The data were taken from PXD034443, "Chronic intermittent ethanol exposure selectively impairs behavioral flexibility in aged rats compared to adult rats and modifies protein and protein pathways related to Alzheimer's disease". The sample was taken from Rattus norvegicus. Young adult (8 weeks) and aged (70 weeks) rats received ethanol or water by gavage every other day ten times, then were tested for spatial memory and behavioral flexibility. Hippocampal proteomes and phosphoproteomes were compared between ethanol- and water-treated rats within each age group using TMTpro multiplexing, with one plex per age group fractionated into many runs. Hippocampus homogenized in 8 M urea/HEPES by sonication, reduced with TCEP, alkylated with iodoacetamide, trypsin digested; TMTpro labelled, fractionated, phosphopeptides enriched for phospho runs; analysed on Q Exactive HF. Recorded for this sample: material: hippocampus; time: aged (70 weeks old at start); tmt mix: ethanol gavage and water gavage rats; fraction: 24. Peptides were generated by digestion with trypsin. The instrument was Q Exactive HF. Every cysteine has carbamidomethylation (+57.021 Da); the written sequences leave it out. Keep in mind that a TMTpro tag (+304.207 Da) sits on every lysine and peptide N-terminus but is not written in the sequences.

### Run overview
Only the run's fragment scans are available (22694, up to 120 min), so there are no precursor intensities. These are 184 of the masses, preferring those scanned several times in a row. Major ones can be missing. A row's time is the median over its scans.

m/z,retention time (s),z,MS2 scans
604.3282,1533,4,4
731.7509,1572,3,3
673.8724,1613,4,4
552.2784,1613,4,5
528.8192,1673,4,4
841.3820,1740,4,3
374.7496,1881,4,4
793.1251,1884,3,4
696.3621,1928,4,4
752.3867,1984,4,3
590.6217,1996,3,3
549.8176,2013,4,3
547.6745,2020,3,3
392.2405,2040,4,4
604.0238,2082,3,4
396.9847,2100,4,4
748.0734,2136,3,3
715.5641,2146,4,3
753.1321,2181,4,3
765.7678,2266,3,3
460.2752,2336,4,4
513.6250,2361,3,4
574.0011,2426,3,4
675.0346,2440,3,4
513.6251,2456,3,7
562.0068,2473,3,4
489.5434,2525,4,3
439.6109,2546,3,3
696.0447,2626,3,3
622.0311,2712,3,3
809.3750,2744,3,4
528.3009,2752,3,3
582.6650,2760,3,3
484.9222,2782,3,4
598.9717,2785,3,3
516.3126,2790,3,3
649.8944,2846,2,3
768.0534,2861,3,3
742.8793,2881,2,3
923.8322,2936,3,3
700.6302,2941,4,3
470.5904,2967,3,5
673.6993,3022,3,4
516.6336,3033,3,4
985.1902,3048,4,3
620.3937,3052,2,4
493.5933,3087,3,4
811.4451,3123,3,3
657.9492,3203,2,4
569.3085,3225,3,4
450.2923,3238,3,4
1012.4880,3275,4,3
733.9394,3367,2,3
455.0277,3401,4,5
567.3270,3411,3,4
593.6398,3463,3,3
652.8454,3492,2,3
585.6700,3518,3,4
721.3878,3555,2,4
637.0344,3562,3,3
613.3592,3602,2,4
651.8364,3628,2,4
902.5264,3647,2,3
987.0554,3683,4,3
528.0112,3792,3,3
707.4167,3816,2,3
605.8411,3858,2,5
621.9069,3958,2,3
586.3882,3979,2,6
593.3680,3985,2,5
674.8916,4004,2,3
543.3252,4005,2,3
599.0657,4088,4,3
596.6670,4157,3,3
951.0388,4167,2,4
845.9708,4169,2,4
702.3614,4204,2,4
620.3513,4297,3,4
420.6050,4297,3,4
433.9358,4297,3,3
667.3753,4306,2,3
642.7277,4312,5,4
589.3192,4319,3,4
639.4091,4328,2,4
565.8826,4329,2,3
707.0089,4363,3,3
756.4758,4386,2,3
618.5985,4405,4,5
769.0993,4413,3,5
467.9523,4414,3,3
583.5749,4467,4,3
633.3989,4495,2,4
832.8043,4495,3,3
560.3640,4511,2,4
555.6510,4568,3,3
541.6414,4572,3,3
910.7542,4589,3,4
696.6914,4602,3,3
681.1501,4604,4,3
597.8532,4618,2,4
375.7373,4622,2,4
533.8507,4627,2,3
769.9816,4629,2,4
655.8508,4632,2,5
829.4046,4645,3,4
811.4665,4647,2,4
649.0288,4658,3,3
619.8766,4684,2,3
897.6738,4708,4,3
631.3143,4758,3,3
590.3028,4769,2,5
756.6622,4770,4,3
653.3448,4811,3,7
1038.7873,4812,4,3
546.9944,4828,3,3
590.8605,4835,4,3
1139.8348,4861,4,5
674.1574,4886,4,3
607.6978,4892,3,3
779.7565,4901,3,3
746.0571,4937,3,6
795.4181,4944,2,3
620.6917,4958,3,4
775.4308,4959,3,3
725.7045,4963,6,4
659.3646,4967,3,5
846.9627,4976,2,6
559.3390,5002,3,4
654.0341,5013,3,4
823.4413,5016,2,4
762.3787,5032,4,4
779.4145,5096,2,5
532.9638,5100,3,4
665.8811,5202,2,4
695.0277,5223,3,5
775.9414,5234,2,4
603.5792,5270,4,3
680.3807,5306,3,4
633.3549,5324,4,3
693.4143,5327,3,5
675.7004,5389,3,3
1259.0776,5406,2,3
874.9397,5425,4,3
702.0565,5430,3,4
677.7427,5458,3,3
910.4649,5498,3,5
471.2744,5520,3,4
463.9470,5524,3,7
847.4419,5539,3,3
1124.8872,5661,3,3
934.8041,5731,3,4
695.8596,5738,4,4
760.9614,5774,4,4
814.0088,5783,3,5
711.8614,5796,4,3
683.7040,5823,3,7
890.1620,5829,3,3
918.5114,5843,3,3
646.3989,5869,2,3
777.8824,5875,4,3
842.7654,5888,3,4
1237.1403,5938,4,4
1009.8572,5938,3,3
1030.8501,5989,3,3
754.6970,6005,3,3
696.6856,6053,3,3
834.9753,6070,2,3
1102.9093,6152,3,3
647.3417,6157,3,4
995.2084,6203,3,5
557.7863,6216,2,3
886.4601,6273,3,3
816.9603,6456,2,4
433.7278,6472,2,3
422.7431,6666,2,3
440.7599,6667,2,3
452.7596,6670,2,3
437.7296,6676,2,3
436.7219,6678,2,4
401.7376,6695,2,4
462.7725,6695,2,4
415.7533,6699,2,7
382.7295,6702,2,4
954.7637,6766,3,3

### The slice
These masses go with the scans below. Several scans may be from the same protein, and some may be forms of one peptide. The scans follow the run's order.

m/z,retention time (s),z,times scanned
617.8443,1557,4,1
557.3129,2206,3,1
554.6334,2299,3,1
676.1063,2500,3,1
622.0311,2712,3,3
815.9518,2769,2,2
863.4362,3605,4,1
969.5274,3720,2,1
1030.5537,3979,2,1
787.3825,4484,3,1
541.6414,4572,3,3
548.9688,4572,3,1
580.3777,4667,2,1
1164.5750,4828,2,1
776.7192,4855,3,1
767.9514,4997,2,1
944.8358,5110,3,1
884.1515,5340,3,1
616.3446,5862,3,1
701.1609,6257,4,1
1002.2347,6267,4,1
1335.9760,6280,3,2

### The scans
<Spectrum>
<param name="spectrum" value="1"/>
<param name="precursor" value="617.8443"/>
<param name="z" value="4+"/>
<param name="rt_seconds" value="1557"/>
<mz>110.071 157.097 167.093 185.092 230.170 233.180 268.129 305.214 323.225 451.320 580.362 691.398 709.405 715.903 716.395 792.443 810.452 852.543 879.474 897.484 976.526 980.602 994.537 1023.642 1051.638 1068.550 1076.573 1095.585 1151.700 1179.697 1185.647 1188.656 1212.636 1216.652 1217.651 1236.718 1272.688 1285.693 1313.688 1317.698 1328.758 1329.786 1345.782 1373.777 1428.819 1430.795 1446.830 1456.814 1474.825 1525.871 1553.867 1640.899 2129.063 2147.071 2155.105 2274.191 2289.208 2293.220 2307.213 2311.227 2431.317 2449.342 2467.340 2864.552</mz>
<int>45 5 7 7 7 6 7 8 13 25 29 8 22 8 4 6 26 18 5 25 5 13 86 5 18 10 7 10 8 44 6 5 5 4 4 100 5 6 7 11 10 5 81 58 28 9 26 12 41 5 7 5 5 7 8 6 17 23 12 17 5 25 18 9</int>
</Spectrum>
Possible sequences:
#1 KDQAQGHTPSTEEK, 0.99
Source protein: AP-4 complex subunit epsilon (Ap4e1, A0ABK0M9P9)
Identified fragments: 1236.72 (b6); 994.54 (y6); 1345.78 (a7); 1373.78 (b7); 110.07 (immonium H); 1179.70 (b5); 1474.83 (b8); 580.36 (y2); 1446.83 (a8); 810.45 (y4); 897.48 (y5); 451.32 (y1); 709.41 (y3); 1051.64 (b4); 852.54 (b2); 980.60 (b3); 1456.81 (b8-H2O); 1095.59 (y7); 691.40 (y3-H2O); 1151.70 (a5); 305.21 (intact tag); 1553.87 (b9-H2O); 185.09 (int(PS)); 792.44 (y4-H2O); 879.47 (y5-H2O); 976.53 (y6-H2O); 157.10 (int(PS-CO)); 1023.64 (a4); 1640.90 (b10-H2O)

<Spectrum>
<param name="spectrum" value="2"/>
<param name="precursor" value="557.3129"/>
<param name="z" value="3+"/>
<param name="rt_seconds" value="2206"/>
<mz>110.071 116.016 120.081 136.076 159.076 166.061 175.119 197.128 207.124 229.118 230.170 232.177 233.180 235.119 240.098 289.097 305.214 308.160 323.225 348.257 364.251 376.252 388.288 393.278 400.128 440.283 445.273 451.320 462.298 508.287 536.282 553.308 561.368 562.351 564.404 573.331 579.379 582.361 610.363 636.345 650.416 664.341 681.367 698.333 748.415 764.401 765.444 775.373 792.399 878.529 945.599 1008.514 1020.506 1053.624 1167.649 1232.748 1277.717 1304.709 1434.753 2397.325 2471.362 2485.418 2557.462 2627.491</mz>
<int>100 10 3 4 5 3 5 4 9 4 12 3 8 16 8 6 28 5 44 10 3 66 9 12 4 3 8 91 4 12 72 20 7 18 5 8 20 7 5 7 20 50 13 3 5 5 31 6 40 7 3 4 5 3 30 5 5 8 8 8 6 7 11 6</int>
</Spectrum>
Possible sequences:
#1 ACQQLDAQK, 0.99
Source protein: G patch domain-containing protein 11 (Gpatch11, F1LV52)
Identified fragments: 451.32 (y1); 536.28 (b2); 376.25 (b1); 664.34 (b3); 792.40 (b4); 765.44 (y4); 305.21 (intact tag); 579.38 (y2); 650.42 (y3); 562.35 (y2-NH3); 508.29 (a2); 348.26 (a1); 636.35 (a3); 561.37 (y2-H2O); 878.53 (y5); 775.37 (b4-NH3); 289.10 (int(CQ)); 748.42 (y4-NH3); 764.40 (a4); 1020.51 (b6); 229.12 (int(LD))

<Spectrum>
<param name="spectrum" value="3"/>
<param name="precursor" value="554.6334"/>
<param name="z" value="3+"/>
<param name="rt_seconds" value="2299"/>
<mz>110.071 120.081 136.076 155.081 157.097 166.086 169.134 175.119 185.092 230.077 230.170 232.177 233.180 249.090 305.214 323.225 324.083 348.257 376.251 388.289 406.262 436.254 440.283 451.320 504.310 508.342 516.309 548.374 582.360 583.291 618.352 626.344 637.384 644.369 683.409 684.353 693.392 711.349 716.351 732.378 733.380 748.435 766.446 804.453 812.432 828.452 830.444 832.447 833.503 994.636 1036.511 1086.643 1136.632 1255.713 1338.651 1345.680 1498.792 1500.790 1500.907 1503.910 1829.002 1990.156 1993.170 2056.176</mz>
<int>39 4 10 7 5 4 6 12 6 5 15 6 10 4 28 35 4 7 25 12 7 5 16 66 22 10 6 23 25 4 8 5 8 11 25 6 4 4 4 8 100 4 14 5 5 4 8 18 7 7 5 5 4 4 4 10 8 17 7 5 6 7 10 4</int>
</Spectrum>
Possible sequences:
#1 AQNDVM(+15.99)TMK, 0.99
Source protein: B-cell receptor-associated protein (Bcap29, Q5XIU4)
Identified fragments: 733.38 (b4); 451.32 (y1); 305.21 (intact tag); 582.36 (y2); 683.41 (y3); 376.25 (b1); 504.31 (b2); 832.45 (b5); 766.45 (y4-CH4SO); 830.44 (y4); 618.35 (b3); 348.26 (a1); 230.08 (int(ND)); 812.43 (y4-H2O); 804.45 (a5); 249.09 (int(M(+15.99)T)); 716.35 (b4-NH3)

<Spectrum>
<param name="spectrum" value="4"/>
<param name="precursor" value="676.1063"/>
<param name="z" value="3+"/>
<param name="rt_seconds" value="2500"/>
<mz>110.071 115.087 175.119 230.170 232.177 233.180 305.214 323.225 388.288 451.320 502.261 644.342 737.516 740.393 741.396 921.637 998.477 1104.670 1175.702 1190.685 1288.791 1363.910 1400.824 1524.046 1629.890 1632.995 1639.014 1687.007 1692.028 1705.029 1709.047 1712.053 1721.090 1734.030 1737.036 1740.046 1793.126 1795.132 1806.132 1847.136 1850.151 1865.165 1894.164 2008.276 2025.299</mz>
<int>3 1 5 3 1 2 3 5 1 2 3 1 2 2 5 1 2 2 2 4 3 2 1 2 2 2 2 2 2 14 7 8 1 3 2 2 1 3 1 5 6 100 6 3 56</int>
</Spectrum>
Possible sequences:
#1 KLAGLKPTER via the M+1 peak, 0.90
Source protein: Vacuolar protein sorting-associated protein 18 homolog (Vps18, F7F0E9)
Identified fragments: 2025.30 (prec); 175.12 (y1); 1288.79 (y9); 305.21 (intact tag); 502.26 (y4); 1104.67 (y7); 1524.05 (b6); 1175.70 (y8); 737.52 (b1); 921.64 (b3)

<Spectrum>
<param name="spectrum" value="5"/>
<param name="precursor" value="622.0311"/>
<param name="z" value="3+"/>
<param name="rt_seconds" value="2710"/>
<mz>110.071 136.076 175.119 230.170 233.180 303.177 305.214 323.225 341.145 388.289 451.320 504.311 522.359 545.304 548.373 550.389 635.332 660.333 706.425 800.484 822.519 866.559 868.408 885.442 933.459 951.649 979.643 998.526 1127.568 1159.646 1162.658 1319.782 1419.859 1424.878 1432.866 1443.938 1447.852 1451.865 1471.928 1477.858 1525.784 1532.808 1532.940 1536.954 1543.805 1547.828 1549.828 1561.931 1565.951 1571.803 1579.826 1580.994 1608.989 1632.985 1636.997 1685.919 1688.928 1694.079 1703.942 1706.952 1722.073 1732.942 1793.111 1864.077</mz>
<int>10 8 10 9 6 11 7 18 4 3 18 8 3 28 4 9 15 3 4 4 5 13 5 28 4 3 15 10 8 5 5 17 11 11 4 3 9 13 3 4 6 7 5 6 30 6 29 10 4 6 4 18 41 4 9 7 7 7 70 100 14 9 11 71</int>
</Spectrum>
Possible sequences:
#1 KELPQDLEGAR, 0.99
Source protein: Triple functional domain protein (Trio, F1M0Z1)
Identified fragments: 1864.08 (prec); 545.30 (y5); 885.44 (y8); 1319.78 (b6); 979.64 (b3); 866.56 (b2); 303.18 (y3); 175.12 (y1); 998.53 (y9); 1127.57 (y10); 305.21 (intact tag); 868.41 (y8-NH3); 1432.87 (b7); 951.65 (a3); 660.33 (y6)

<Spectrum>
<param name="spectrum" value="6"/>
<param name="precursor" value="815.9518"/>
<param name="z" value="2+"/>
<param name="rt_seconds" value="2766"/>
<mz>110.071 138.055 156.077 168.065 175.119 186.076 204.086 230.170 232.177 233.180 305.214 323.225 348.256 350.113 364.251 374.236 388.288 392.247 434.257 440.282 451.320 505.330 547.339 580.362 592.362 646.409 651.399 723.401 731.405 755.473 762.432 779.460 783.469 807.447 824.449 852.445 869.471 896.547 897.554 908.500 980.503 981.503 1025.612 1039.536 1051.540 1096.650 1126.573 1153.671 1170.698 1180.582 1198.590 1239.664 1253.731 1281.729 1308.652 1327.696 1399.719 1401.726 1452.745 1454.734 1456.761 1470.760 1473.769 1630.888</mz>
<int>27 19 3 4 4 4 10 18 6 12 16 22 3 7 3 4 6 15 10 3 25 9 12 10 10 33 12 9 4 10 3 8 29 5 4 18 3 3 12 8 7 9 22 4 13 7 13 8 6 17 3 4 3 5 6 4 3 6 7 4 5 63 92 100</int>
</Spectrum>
Possible sequences:
#1 SISMEQAEK, 0.99
Source protein: Mitochondrial adenyl nucleotide antiporter SLC25A23 (Slc25a23, M0R4V4)
Identified fragments: 1630.89 (prec); 451.32 (y1); 852.45 (b5); 1180.58 (b8); 305.21 (intact tag); 392.25 (b1); 1126.57 (y7); 1051.54 (b7); 651.40 (y3); 592.36 (b3); 580.36 (y2); 723.40 (b4); 505.33 (b2); 779.46 (y4); 908.50 (y5); 980.50 (b6); 1039.54 (y6); 824.45 (a5); 1239.66 (y8); 364.25 (a1); 762.43 (y4-NH3)

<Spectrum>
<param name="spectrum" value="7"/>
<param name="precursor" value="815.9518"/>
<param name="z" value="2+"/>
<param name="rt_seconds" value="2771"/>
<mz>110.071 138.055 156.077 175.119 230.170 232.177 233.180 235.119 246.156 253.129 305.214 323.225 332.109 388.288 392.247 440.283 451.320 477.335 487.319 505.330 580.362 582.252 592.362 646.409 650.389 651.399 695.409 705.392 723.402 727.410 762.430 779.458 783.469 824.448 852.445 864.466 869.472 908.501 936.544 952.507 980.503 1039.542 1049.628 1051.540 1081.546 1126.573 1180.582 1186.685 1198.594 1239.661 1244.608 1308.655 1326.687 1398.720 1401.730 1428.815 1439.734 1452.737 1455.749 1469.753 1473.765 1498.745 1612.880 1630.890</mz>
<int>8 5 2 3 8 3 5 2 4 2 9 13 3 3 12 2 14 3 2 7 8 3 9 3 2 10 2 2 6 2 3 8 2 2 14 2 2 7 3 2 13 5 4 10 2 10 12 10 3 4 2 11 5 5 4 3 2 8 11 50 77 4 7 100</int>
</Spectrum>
Same precursor as scan 6 and at about the same time. Shared peaks include scan 6's y1, y2, y3, y4, y5, y6, y7 and y8.
Possible sequences:
#1 SISMEQAEK, 0.99
Source protein: Mitochondrial adenyl nucleotide antiporter SLC25A23 (Slc25a23, M0R4V4)
Identified fragments: 1630.89 (prec); 451.32 (y1); 852.45 (b5); 980.50 (b6); 1180.58 (b8); 392.25 (b1); 1051.54 (b7); 1126.57 (y7); 651.40 (y3); 305.21 (intact tag); 592.36 (b3); 580.36 (y2); 779.46 (y4); 505.33 (b2); 908.50 (y5); 723.40 (b4); 1039.54 (y6); 1239.66 (y8); 762.43 (y4-NH3); 477.34 (a2); 952.51 (a6); 705.39 (b4-H2O); 695.41 (a4); 824.45 (a5); 487.32 (b2-H2O)

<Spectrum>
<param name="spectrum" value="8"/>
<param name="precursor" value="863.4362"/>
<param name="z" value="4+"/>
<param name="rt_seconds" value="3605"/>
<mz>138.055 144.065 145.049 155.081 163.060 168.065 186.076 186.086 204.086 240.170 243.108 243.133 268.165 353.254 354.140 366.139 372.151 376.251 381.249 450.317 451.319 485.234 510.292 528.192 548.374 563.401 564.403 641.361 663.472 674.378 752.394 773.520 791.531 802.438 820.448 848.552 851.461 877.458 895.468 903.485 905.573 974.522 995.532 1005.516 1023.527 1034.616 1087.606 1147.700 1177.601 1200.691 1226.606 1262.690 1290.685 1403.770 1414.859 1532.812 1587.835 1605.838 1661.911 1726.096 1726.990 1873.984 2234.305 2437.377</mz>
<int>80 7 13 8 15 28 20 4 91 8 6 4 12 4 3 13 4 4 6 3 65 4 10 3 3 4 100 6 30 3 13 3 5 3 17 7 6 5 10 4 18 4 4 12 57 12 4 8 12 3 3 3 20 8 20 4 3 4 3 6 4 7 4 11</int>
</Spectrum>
Possible sequences:
#1 AN(+1216.42)TTQPGIIEGGQVLK, 0.90
Source protein: Integrin subunit alpha V (Itgav, F1LZX9)
Identified fragments: 564.40 (y2); 204.09 (HexNAc); 138.06 (HexNAc fragment); 451.32 (y1); 663.47 (y3); 168.07 (HexNAc-2H2O); 186.08 (HexNAc-H2O); 1414.86 (y11); 905.57 (y6); 820.45 (b5); 366.14 (HexHexNAc); 268.17 (int(PGI)); 1034.62 (y7); 2437.38 (Y1); 510.29 (int(PGIIE)); 155.08 (int(PG)); 1147.70 (y8); 848.55 (y5); 144.07 (HexNAc fragment); 381.25 (int(PGII)); 243.11 (int(GGQ)); 791.53 (y4); 186.09 (int(GQ)); 1087.61 (b8); 2234.31 (Y0); 974.52 (b7); 372.15 (int(EGGQ)); 243.13 (int(IE)); 376.25 (b1); 1726.99 (y14-H2O); 528.19 (Hex2HexNAc); 773.52 (y4-H2O); 802.44 (b5-H2O); 1200.69 (b9); 674.38 (b4-H2O)

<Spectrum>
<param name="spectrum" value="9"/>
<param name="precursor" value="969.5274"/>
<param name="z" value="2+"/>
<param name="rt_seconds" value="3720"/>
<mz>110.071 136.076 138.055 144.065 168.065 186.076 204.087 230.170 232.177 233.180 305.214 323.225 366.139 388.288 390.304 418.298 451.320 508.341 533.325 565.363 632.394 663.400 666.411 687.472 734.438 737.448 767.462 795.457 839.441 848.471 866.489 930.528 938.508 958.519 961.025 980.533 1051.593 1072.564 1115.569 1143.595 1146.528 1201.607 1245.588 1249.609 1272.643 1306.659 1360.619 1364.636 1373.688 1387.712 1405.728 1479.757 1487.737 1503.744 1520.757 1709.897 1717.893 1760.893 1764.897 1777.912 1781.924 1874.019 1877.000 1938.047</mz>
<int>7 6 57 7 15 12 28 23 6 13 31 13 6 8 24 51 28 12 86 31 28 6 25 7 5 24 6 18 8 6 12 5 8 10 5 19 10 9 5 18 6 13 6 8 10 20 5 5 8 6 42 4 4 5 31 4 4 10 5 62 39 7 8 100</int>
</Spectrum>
Possible sequences:
#1 IN(+0.98)VYYNEATGGK, 0.99
Source protein: Tubulin beta-4B chain (Tubb4b, Q6P9T8)
Identified fragments: 1938.05 (prec); 533.33 (b2); 418.30 (b1); 1405.73 (y10); 305.21 (intact tag); 1520.76 (y11); 565.36 (y3); 451.32 (y1); 632.39 (b3); 666.41 (y4); 737.45 (y5); 390.30 (a1); 1306.66 (y9); 980.53 (y7); 1143.60 (y8); 795.46 (b4); 1201.61 (b7); 508.34 (y2); 866.49 (y6); 1272.64 (b8); 958.52 (b5); 1072.56 (b6); 1373.69 (b9); 1387.71 (y10-H2O); 136.08 (immonium Y); 767.46 (a4); 930.53 (a5); 1487.74 (b11)

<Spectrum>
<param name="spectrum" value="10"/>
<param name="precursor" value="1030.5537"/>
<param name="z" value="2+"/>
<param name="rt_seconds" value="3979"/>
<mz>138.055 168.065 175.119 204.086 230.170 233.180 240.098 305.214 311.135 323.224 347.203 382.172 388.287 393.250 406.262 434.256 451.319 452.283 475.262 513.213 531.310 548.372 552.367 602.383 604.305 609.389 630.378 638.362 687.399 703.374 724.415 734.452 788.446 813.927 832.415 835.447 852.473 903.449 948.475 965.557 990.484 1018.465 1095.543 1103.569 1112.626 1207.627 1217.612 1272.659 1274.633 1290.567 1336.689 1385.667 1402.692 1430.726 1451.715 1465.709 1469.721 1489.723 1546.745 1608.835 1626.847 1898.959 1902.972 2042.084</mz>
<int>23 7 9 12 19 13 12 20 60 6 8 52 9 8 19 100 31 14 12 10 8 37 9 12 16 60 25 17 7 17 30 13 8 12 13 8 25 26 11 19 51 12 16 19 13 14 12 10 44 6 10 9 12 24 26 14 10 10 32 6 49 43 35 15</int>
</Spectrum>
Possible sequences:
#1 EPVGTCFLQDGTK, 0.99
Source protein: Integrin subunit alpha V (Itgav, F1LZX9)
Identified fragments: 434.26 (b1); 609.39 (y3); 1626.85 (y12); 451.32 (y1); 724.42 (y4); 1451.72 (b10); 630.38 (b3); 852.47 (y5); 1430.73 (y10); 305.21 (intact tag); 406.26 (a1); 965.56 (y6); 1095.54 (b7); 1112.63 (y7); 813.93 (y12++); 602.38 (a3); 948.48 (b6); 1272.66 (y8); 1336.69 (b9); 552.37 (y2); 788.45 (b5); 835.45 (y5-NH3); 531.31 (b2); 687.40 (b4); 1608.84 (y12-H2O)

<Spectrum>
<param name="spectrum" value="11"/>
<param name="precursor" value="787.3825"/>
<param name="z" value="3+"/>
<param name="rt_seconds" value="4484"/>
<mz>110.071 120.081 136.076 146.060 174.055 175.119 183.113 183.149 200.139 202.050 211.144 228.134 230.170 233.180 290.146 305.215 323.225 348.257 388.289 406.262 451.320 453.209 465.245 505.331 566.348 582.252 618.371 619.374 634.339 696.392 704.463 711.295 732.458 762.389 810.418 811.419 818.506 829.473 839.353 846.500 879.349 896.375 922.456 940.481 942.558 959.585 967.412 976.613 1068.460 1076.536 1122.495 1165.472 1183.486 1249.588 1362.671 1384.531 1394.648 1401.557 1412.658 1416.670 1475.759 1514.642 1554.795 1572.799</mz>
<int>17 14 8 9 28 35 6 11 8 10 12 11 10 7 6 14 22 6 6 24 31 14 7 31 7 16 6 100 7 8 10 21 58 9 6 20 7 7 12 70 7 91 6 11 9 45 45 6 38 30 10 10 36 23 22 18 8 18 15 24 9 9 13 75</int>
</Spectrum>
Possible sequences:
#1 TVNLNLW(+31.99)DTAGQEEYDR, 0.90
Source protein: Rho-related GTP-binding protein RhoG (Rhog, Q32PX6)
Identified fragments: 619.37 (b3); 896.38 (y7); 846.50 (b5); 732.46 (b4); 959.59 (b6); 967.41 (y8); 1068.46 (y9); 1183.49 (y10); 175.12 (y1); 505.33 (b2); 406.26 (b1); 711.30 (y5); 1384.53 (y11-NH3); 1401.56 (y11); 582.25 (y4); 305.22 (intact tag); 453.21 (y3); 839.35 (y6); 228.13 (int(NL)); 704.46 (a4); 1165.47 (y10-H2O); 1514.64 (y12); 942.56 (b6-NH3); 200.14 (int(NL-CO)); 136.08 (immonium Y); 879.35 (y7-NH3); 829.47 (b5-NH3); 818.51 (a5); 290.15 (y2)

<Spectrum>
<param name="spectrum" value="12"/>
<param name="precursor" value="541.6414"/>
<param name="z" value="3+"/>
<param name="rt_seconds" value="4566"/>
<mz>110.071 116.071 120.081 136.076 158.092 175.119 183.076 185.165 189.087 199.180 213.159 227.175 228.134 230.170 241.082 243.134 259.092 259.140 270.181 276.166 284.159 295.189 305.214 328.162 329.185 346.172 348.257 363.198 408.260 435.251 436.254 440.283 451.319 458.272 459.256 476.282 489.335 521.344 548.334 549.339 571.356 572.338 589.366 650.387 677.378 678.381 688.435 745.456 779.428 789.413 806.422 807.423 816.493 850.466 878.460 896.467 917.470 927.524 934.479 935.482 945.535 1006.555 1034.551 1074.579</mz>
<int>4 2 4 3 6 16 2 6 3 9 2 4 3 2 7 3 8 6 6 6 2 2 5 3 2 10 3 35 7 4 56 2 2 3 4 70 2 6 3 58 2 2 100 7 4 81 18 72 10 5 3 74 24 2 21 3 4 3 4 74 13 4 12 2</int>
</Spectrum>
Possible sequences:
#1 MIEEAGVIISTR, 0.99
Source protein: Cytosolic acyl coenzyme A thioester hydrolase (Acot7, Q64559)
Identified fragments: 589.37 (y5); 678.38 (b3); 807.42 (b4); 935.48 (b6); 745.46 (y7); 476.28 (y4); 549.34 (b2); 436.25 (b1); 363.20 (y3); 816.49 (y8); 878.46 (b5); 688.44 (y6); 175.12 (y1); 945.54 (y9); 1034.55 (b7); 779.43 (a4); 346.17 (y3-NH3); 199.18 (int(II-CO)); 259.09 (int(EE)); 408.26 (a1); 241.08 (int(EE-H2O)); 650.39 (a3); 259.14 (y2-NH3); 270.18 (int(GVI)); 158.09 (y1-NH3); 276.17 (y2); 521.34 (a2); 185.17 (int(VI-CO)); 305.21 (intact tag); 789.41 (b4-H2O); 917.47 (b6-H2O); 459.26 (y4-NH3); 227.18 (int(II)); 1006.56 (a7); 228.13 (int(AGV)); 927.52 (y9-H2O); 189.09 (int(ST)); 458.27 (y4-H2O); 243.13 (int(IE)); 213.16 (int(VI)); 295.19 (y5++); 571.36 (y5-H2O); 572.34 (y5-NH3); 1074.58 (y10); 850.47 (a5)

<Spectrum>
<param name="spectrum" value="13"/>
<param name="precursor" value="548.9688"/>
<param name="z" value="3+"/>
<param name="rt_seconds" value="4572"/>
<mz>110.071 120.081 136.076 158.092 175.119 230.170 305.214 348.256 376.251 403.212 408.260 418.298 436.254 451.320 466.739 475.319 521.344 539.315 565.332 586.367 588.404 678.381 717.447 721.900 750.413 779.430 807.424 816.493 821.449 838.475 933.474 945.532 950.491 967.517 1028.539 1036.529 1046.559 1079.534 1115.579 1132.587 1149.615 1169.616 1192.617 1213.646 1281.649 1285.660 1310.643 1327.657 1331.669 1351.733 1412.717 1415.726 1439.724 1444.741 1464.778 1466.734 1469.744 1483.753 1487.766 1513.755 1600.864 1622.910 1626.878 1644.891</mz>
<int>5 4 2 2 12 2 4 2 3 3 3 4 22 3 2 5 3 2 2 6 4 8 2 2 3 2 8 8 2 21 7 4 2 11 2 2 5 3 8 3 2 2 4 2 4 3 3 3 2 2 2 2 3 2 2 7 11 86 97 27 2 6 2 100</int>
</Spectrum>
Possible sequences:
#1 MIEEAGVIISTR + a sodium ion in place of a proton (+21.982 Da) (site open), 0.40
Source protein: Cytosolic acyl coenzyme A thioester hydrolase (Acot7, Q64559), if the peptide is right
Identified fragments: 1644.89 (prec); 436.25 (b1); 175.12 (y1); 967.52 (y9); 816.49 (y8); 678.38 (b3); 305.21 (intact tag); 1192.62 (y11-NH3); 521.34 (a2); 408.26 (a1); 1079.53 (y10-NH3); 1351.73 (b10-H2O); 950.49 (y9-NH3); 158.09 (y1-NH3); 1169.62 (b8)

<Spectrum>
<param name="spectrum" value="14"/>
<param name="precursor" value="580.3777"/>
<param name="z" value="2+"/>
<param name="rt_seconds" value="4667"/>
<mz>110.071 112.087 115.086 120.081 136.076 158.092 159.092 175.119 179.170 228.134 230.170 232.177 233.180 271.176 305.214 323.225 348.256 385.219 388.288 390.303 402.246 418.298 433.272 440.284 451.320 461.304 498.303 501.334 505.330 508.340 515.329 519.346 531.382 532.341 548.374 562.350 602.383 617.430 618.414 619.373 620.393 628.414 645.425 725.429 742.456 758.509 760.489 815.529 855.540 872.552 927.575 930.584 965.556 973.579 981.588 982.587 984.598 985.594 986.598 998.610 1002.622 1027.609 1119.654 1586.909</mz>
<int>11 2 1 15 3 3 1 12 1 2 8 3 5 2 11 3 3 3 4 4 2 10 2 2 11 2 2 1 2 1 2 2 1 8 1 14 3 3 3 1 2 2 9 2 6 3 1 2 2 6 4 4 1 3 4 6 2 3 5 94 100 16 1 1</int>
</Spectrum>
Possible sequences:
#1 LNILGGLR, 0.99
Source protein: Mitochondrial adenyl nucleotide antiporter SLC25A23 (Slc25a23, M0R4V4)
Identified fragments: 175.12 (y1); 305.21 (intact tag); 418.30 (b1); 645.43 (b3); 532.34 (b2); 872.55 (b6); 742.46 (y7); 390.30 (a1); 758.51 (b4); 158.09 (y1-NH3); 385.22 (y4-NH3); 617.43 (a3); 725.43 (y7-NH3); 628.41 (y6); 402.25 (y4); 515.33 (y5); 815.53 (b5); 112.09 (immonium R-NH3); 498.30 (y5-NH3); 271.18 (y2-NH3)

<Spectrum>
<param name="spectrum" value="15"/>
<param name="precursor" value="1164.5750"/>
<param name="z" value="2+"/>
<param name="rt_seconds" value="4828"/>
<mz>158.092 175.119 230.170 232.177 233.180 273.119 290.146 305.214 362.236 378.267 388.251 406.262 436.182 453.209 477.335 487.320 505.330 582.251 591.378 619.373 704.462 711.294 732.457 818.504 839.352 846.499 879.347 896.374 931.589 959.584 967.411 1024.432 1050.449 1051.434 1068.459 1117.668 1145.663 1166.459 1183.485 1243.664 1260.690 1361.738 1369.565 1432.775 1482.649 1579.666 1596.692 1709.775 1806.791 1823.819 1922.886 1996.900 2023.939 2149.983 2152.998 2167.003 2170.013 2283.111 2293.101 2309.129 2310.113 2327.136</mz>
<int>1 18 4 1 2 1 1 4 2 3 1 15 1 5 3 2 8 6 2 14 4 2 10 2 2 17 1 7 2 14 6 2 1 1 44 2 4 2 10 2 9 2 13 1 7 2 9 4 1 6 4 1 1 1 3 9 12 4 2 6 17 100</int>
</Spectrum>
Relative to scan 11, this peptide measures about 31.99 Da lighter. The peaks in common include that scan's y3, y4, y5, y6, y7, y8, y9 and y10. Moved by the same mass: scan 11's y11 to 1369.57, y12 to 1482.65.
Possible sequences:
#1 TVNLNLWDTAGQEEYDR, 0.99
Source protein: Rho-related GTP-binding protein RhoG (Rhog, Q32PX6)
Identified fragments: 1068.46 (y9); 175.12 (y1); 846.50 (b5); 406.26 (b1); 619.37 (b3); 959.58 (b6); 1369.57 (y11); 1183.49 (y10); 732.46 (b4); 1260.69 (b8); 1596.69 (y13); 505.33 (b2); 896.37 (y7); 1482.65 (y12); 967.41 (y8); 1823.82 (y15); 582.25 (y4); 453.21 (y3); 1145.66 (b7); 704.46 (a4); 1709.78 (y14); 1922.89 (y16); 305.21 (intact tag); 477.34 (a2); 378.27 (a1); 931.59 (a6); 711.29 (y5); 487.32 (b2-H2O); 1579.67 (y13-NH3); 1361.74 (b9); 818.50 (a5); 1117.67 (a7); 591.38 (a3); 839.35 (y6); 1243.66 (b8-NH3); 1166.46 (y10-NH3); 1050.45 (y9-H2O); 1432.78 (b10); 436.18 (y3-NH3); 290.15 (y2); 158.09 (y1-NH3); 1051.43 (y9-NH3); 1806.79 (y15-NH3); 273.12 (y2-NH3); 879.35 (y7-NH3)

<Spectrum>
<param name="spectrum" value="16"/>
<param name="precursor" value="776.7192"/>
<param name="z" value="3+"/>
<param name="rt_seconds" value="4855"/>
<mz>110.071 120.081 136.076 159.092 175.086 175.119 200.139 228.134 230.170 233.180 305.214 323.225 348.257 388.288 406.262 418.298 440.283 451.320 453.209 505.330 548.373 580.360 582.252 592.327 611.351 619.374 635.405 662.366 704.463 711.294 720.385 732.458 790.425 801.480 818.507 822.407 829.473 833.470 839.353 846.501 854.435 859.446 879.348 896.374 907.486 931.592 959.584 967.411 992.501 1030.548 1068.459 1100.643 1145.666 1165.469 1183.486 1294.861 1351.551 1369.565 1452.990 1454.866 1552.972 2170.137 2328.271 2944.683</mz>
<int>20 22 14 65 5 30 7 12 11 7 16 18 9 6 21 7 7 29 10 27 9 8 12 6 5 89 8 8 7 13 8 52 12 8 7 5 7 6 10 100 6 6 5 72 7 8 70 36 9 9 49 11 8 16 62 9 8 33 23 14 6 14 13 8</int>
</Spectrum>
The same neutral mass as scan 15, in a different charge state and at about the same time. Shared peaks include that scan's y4, y5, y6, y7, y8, y9, y10 and y11.
Possible sequences:
#1 TVNLNLWDTAGQEEYDR, 0.99
Source protein: Rho-related GTP-binding protein RhoG (Rhog, Q32PX6)
Identified fragments: 846.50 (b5); 619.37 (b3); 896.37 (y7); 959.58 (b6); 159.09 (immonium W); 1183.49 (y10); 732.46 (b4); 1068.46 (y9); 967.41 (y8); 1369.57 (y11); 175.12 (y1); 505.33 (b2); 406.26 (b1); 305.21 (intact tag); 1165.47 (y10-H2O); 136.08 (immonium Y); 711.29 (y5); 228.13 (int(NL)); 582.25 (y4); 453.21 (y3); 839.35 (y6); 1351.55 (y11-H2O); 931.59 (a6); 1145.67 (b7); 818.51 (a5); 704.46 (a4); 829.47 (b5-NH3); 200.14 (int(NL-CO)); 879.35 (y7-NH3)

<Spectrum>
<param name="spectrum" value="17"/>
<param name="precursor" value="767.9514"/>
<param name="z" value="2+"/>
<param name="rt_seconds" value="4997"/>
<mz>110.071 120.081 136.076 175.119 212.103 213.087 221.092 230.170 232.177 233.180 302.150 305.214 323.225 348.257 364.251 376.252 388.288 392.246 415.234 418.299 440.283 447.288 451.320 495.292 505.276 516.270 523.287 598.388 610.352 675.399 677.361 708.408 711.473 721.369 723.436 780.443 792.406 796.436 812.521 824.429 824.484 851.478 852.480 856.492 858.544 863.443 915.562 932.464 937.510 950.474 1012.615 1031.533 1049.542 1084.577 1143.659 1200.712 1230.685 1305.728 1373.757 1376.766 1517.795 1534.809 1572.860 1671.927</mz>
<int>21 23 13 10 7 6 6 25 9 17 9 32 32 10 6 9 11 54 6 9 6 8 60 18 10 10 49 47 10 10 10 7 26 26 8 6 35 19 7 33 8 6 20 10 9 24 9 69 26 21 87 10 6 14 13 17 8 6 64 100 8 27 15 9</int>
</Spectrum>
Possible sequences:
#1 SMPGFLFK, 0.99
Source protein: Triple functional domain protein (Trio, F1M0Z1)
Identified fragments: 1012.62 (y6); 451.32 (y1); 392.25 (b1); 523.29 (b2); 598.39 (y2); 824.43 (b5); 305.21 (intact tag); 937.51 (b6); 711.47 (y3); 120.08 (immonium F); 796.44 (a5); 495.29 (a2); 1084.58 (b7); 1143.66 (y7); 505.28 (b2-H2O); 677.36 (b4); 858.54 (y4); 302.15 (int(PGF)); 915.56 (y5); 415.23 (int(PGFL)); 364.25 (a1)

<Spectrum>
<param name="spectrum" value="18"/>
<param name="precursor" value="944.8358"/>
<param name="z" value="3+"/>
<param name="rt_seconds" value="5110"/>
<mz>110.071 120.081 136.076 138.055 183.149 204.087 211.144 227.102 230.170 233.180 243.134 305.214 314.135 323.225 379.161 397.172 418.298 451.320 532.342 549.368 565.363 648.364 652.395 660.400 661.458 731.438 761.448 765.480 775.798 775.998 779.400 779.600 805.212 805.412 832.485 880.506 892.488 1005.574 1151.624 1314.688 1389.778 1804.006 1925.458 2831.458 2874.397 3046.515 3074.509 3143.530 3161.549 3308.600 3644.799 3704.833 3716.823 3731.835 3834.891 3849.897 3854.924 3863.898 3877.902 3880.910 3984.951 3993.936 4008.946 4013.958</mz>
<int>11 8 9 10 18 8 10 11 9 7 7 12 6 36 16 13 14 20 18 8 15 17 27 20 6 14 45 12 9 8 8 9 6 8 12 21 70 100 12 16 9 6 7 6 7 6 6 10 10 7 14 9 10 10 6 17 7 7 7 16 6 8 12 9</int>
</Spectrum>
Possible sequences:
#1 QTNLMLPESTVYGDVDLSNK, 0.99
Source protein: Roundabout homolog 1 (Robo1, O55005)
Identified fragments: 1005.57 (b6); 892.49 (b5); 761.45 (b4); 652.40 (y3); 880.51 (y5); 451.32 (y1); 183.15 (int(LP-CO)); 648.36 (b3); 1314.69 (y9); 565.36 (y2); 765.48 (y4); 1151.62 (y8); 305.21 (intact tag); 227.10 (int(PE)); 211.14 (int(LP)); 136.08 (immonium Y); 314.14 (int(PES))

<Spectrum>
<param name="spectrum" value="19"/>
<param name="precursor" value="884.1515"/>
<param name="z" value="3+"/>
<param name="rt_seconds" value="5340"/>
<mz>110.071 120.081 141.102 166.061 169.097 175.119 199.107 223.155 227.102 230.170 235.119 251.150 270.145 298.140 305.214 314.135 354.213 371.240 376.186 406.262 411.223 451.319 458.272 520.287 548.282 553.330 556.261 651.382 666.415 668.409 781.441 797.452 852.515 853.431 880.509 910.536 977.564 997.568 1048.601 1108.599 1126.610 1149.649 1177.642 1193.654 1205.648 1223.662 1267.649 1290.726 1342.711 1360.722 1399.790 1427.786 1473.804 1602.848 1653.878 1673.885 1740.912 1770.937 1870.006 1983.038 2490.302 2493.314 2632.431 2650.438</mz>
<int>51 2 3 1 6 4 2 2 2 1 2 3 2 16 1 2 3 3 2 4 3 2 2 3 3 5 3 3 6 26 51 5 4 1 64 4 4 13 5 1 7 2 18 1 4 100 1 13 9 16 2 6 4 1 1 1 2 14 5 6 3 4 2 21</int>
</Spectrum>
Possible sequences:
#1 TFLDVPAELHPESLEPLSPVR, 0.99
Source protein: Protein phosphatase 1, regulatory subunit 3G (Ppp1r3g, A0ABK0LMU7)
Identified fragments: 1223.66 (y11); 880.51 (b5); 781.44 (b4); 110.07 (immonium H); 668.41 (y6); 2650.44 (prec); 1177.64 (b8); 298.14 (int(PAE)); 1360.72 (y12); 1770.94 (y16); 1290.73 (b9); 997.57 (y9); 1342.71 (y12-H2O); 1126.61 (y10); 1427.79 (b10); 169.10 (int(PA)); 666.42 (b3); 1983.04 (b15); 797.45 (y7); 553.33 (b2); 1048.60 (b7); 1870.01 (y17); 1205.65 (y11-H2O); 175.12 (y1); 1473.80 (y13); 406.26 (b1); 852.52 (a5); 977.56 (b6); 910.54 (y8); 354.21 (y3-NH3); 548.28 (int(PAELH)); 411.22 (int(PAEL)); 251.15 (int(LH)); 556.26 (int(PESLE)); 371.24 (y3); 141.10 (int(PA-CO)); 651.38 (y6-NH3); 235.12 (int(HP)); 223.16 (int(LH-CO)); 1399.79 (a10); 227.10 (int(PE)); 314.14 (int(PES)); 120.08 (immonium F); 376.19 (int(FLD)); 1149.65 (a8); 458.27 (y4); 199.11 (int(PE-CO)); 1740.91 (b13); 1653.88 (b12); 305.21 (intact tag); 1673.89 (y15); 1108.60 (y10-H2O); 1602.85 (y14)

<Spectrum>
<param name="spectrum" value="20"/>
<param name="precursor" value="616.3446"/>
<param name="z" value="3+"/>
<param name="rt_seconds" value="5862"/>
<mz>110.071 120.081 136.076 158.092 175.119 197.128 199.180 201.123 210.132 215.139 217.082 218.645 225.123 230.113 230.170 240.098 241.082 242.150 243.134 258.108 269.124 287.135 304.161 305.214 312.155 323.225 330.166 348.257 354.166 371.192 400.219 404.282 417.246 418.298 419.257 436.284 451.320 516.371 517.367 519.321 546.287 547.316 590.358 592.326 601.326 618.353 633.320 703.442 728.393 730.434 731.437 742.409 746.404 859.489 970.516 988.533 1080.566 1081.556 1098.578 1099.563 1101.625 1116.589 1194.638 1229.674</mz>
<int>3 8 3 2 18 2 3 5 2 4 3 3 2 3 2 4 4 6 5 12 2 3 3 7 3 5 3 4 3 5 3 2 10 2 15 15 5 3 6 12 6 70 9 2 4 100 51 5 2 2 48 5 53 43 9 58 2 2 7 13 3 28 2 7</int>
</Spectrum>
Possible sequences:
#1 NQALQELISELER, 0.99
Source protein: E3 ubiquitin-protein ligase TRIM21 (Trim21, D4ACF2)
Identified fragments: 618.35 (b3); 547.32 (b2); 988.53 (b6); 746.40 (y6); 633.32 (y5); 731.44 (b4); 859.49 (b5); 1116.59 (y9); 175.12 (y1); 419.26 (b1); 1099.56 (y9-NH3); 258.11 (int(QE)); 519.32 (a2); 417.25 (y3); 590.36 (a3); 1098.58 (y9-H2O); 305.21 (intact tag); 1229.67 (y10); 242.15 (int(LQ)); 546.29 (y4); 371.19 (int(LQE)); 703.44 (a4); 201.12 (int(IS)); 243.13 (int(EL)); 601.33 (b3-NH3); 240.10 (int(QE-H2O)); 215.14 (int(EL-CO)); 400.22 (y3-NH3); 304.16 (y2); 217.08 (int(SE)); 287.14 (y2-NH3); 330.17 (int(ISE)); 230.11 (int(QE-CO)); 1101.63 (b7); 312.16 (int(ISE-H2O)); 728.39 (y6-H2O); 158.09 (y1-NH3); 225.12 (int(EL-H2O))

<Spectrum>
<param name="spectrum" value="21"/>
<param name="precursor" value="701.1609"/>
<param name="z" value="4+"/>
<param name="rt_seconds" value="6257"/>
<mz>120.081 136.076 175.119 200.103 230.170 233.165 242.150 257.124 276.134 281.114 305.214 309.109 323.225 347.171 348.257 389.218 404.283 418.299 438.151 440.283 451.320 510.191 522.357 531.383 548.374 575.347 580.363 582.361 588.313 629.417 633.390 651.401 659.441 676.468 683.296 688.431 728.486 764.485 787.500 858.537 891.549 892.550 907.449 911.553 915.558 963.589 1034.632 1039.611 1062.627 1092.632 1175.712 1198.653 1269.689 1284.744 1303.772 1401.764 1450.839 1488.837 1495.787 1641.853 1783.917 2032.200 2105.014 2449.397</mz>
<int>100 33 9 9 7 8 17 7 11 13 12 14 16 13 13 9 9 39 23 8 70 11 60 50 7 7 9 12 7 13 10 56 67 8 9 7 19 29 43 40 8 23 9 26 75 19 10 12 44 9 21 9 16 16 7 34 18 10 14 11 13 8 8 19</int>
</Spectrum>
Possible sequences:
#1 ILQQAGFIQFAQLQFLEAK, 0.99
Source protein: Transforming growth factor, beta receptor associated protein 1 (Tgfbrap1, A0A0G2JV19)
Identified fragments: 120.08 (immonium F); 915.56 (b6); 451.32 (y1); 659.44 (b3); 522.36 (y2); 651.40 (y3); 531.38 (b2); 1062.63 (b7); 787.50 (b4); 858.54 (b5); 418.30 (b1); 764.49 (y4); 911.55 (y5); 1175.71 (b8); 1450.84 (b10); 242.15 (int(LQ)); 347.17 (int(QFA)); 305.21 (intact tag); 1039.61 (y6); 276.13 (int(QF)); 633.39 (y3-H2O); 1034.63 (a7); 389.22 (int(FIQ)); 200.10 (int(QA)); 1303.77 (b9); 257.12 (int(QQ))

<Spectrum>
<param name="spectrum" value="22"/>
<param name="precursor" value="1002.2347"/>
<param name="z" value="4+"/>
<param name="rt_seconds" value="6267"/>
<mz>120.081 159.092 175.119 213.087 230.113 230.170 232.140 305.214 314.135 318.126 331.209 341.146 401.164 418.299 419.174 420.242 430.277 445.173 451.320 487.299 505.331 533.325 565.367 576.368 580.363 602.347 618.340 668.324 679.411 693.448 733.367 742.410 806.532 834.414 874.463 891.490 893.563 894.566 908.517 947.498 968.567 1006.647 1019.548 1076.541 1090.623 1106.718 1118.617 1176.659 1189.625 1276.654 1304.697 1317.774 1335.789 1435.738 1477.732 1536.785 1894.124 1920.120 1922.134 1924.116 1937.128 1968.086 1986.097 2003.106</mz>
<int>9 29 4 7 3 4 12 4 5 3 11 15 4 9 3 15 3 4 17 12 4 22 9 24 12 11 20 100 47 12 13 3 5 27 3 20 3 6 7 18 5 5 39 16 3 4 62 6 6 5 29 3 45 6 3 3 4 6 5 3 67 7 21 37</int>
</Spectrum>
Possible sequences:
#1 IFNPDQVWMTETIGDSGFADSNSLEITDMGVVGR, 0.99
Source protein: Isoform PACAP-R of Pituitary adenylate cyclase-activating polypeptide type I receptor (Adcyap1r1, P32215-5) (or a close relative)
Identified fragments: 1118.62 (b7); 679.41 (b3); 1019.55 (b6); 1304.70 (b8); 159.09 (immonium W); 834.41 (y8); 891.49 (b5); 618.34 (y6); 947.50 (y9); 1076.54 (y10); 341.15 (int(PDQ)); 733.37 (y7); 487.30 (y5); 232.14 (y2); 331.21 (y3); 565.37 (b2); 120.08 (immonium F); 418.30 (b1); 213.09 (int(PD)); 1435.74 (b9); 1189.63 (y11); 1276.65 (y12); 175.12 (y1); 401.16 (int(WMT-H2O)); 305.21 (intact tag); 1536.79 (b10); 430.28 (y4); 1090.62 (a7); 1477.73 (y14); 874.46 (b5-NH3); 419.17 (int(WMT)); 318.13 (int(WM))

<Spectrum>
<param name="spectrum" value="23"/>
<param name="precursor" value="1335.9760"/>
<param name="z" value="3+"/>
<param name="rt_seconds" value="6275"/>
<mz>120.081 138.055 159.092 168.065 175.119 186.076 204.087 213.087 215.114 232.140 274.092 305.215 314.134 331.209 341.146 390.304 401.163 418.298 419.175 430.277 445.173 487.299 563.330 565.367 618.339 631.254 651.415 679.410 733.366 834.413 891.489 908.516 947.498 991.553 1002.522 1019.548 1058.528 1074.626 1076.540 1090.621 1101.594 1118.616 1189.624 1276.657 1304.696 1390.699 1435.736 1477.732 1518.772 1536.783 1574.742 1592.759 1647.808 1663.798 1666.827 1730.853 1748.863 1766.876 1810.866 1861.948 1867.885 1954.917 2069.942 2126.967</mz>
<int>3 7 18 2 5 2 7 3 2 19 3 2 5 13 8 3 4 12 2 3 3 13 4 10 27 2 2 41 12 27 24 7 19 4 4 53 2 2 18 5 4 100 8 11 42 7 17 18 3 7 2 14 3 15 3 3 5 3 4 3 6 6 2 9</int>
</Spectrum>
Same neutral mass as scan 22, in a different charge state and at about the same time. Recurring here: that scan's y6, y7, y8, y9, y10, y11, y12 and y14.
Possible sequences:
#1 IFNPDQVWMTETIGDSGFADSNSLEITDMGVVGR, 0.99
Source protein: Isoform PACAP-R of Pituitary adenylate cyclase-activating polypeptide type I receptor (Adcyap1r1, P32215-5) (or a close relative)
Identified fragments: 1118.62 (b7); 1019.55 (b6); 1304.70 (b8); 679.41 (b3); 618.34 (y6); 834.41 (y8); 891.49 (b5); 947.50 (y9); 232.14 (y2); 1477.73 (y14); 159.09 (immonium W); 1076.54 (y10); 1435.74 (b9); 1663.80 (y16); 1592.76 (y15); 487.30 (y5); 331.21 (y3); 733.37 (y7); 418.30 (b1); 1276.66 (y12); 565.37 (b2); 2126.97 (y21); 1189.62 (y11); 341.15 (int(PDQ)); 1536.78 (b10); 1390.70 (y13); 1867.89 (y18); 1954.92 (y19); 1090.62 (a7); 1748.86 (b12-H2O); 175.12 (y1); 1101.59 (b7-NH3); 991.55 (a6); 401.16 (int(WMT-H2O)); 1810.87 (y17); 1002.52 (b6-NH3); 1861.95 (b13-H2O); 1647.81 (b11-H2O); 1766.88 (b12); 213.09 (int(PD)); 390.30 (a1); 1518.77 (b10-H2O); 120.08 (immonium F); 430.28 (y4); 1058.53 (y10-H2O); 419.18 (int(WMT)); 215.11 (y2-NH3); 651.42 (a3); 1574.74 (y15-H2O); 2069.94 (y20); 305.22 (intact tag)

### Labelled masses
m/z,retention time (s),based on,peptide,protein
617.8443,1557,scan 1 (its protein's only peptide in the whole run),KDQAQGHTPSTEEK,Ap4e1 (rests on one peptide)
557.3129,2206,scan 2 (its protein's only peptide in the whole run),ACQQLDAQK,Gpatch11 (rests on one peptide)
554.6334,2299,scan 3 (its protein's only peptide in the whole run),AQNDVM(+15.99)TMK,Bcap29 (rests on one peptide)
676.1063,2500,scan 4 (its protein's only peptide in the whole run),KLAGLKPTER via the M+1 peak,Vps18 (rests on one peptide)
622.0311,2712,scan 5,KELPQDLEGAR,Trio
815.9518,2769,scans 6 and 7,SISMEQAEK,Slc25a23
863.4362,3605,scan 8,AN(+1216.42)TTQPGIIEGGQVLK,Itgav
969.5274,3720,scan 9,IN(+0.98)VYYNEATGGK,Tubb4b
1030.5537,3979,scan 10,EPVGTCFLQDGTK,Itgav
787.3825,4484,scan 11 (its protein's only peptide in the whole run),TVNLNLW(+31.99)DTAGQEEYDR,Rhog (rests on one peptide)
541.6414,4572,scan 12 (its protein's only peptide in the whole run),MIEEAGVIISTR,Acot7 (rests on one peptide)
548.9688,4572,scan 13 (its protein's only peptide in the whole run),"MIEEAGVIISTR, carrying a sodium ion in place of a proton (+21.982 Da) at an undetermined site (only a guess)","Acot7, if the peptide is right (rests on one peptide)"
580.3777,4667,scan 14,LNILGGLR,Slc25a23
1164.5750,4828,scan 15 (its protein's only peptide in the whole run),TVNLNLWDTAGQEEYDR,Rhog (rests on one peptide)
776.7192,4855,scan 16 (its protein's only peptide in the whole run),TVNLNLWDTAGQEEYDR,Rhog (rests on one peptide)
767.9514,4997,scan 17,SMPGFLFK,Trio
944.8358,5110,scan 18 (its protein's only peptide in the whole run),QTNLMLPESTVYGDVDLSNK,Robo1 (rests on one peptide)
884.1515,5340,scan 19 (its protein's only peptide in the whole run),TFLDVPAELHPESLEPLSPVR,Ppp1r3g (rests on one peptide)
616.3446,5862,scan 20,NQALQELISELER,Trim21
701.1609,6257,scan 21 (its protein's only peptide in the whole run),ILQQAGFIQFAQLQFLEAK,Tgfbrap1 (rests on one peptide)
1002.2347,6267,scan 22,IFNPDQVWMTETIGDSGFADSNSLEITDMGVVGR,Adcyap1r1 (or a close relative)
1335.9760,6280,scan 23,IFNPDQVWMTETIGDSGFADSNSLEITDMGVVGR,Adcyap1r1 (or a close relative)

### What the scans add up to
- Scans 5 and 17: 2 peptides of Triple functional domain protein (Trio, F1M0Z1). These scans cover residues 244-254 and 2209-2216 of its 3100 residues.
- Scans 6, 7 and 14: 2 peptides of Mitochondrial adenyl nucleotide antiporter SLC25A23 (Slc25a23, M0R4V4). These scans cover residues 111-119 and 222-229 of its 544 residues.
- Scans 8 and 10: 2 peptides of Integrin subunit alpha V (Itgav, F1LZX9). These scans cover residues 73-88 and 153-165 of its 1043 residues.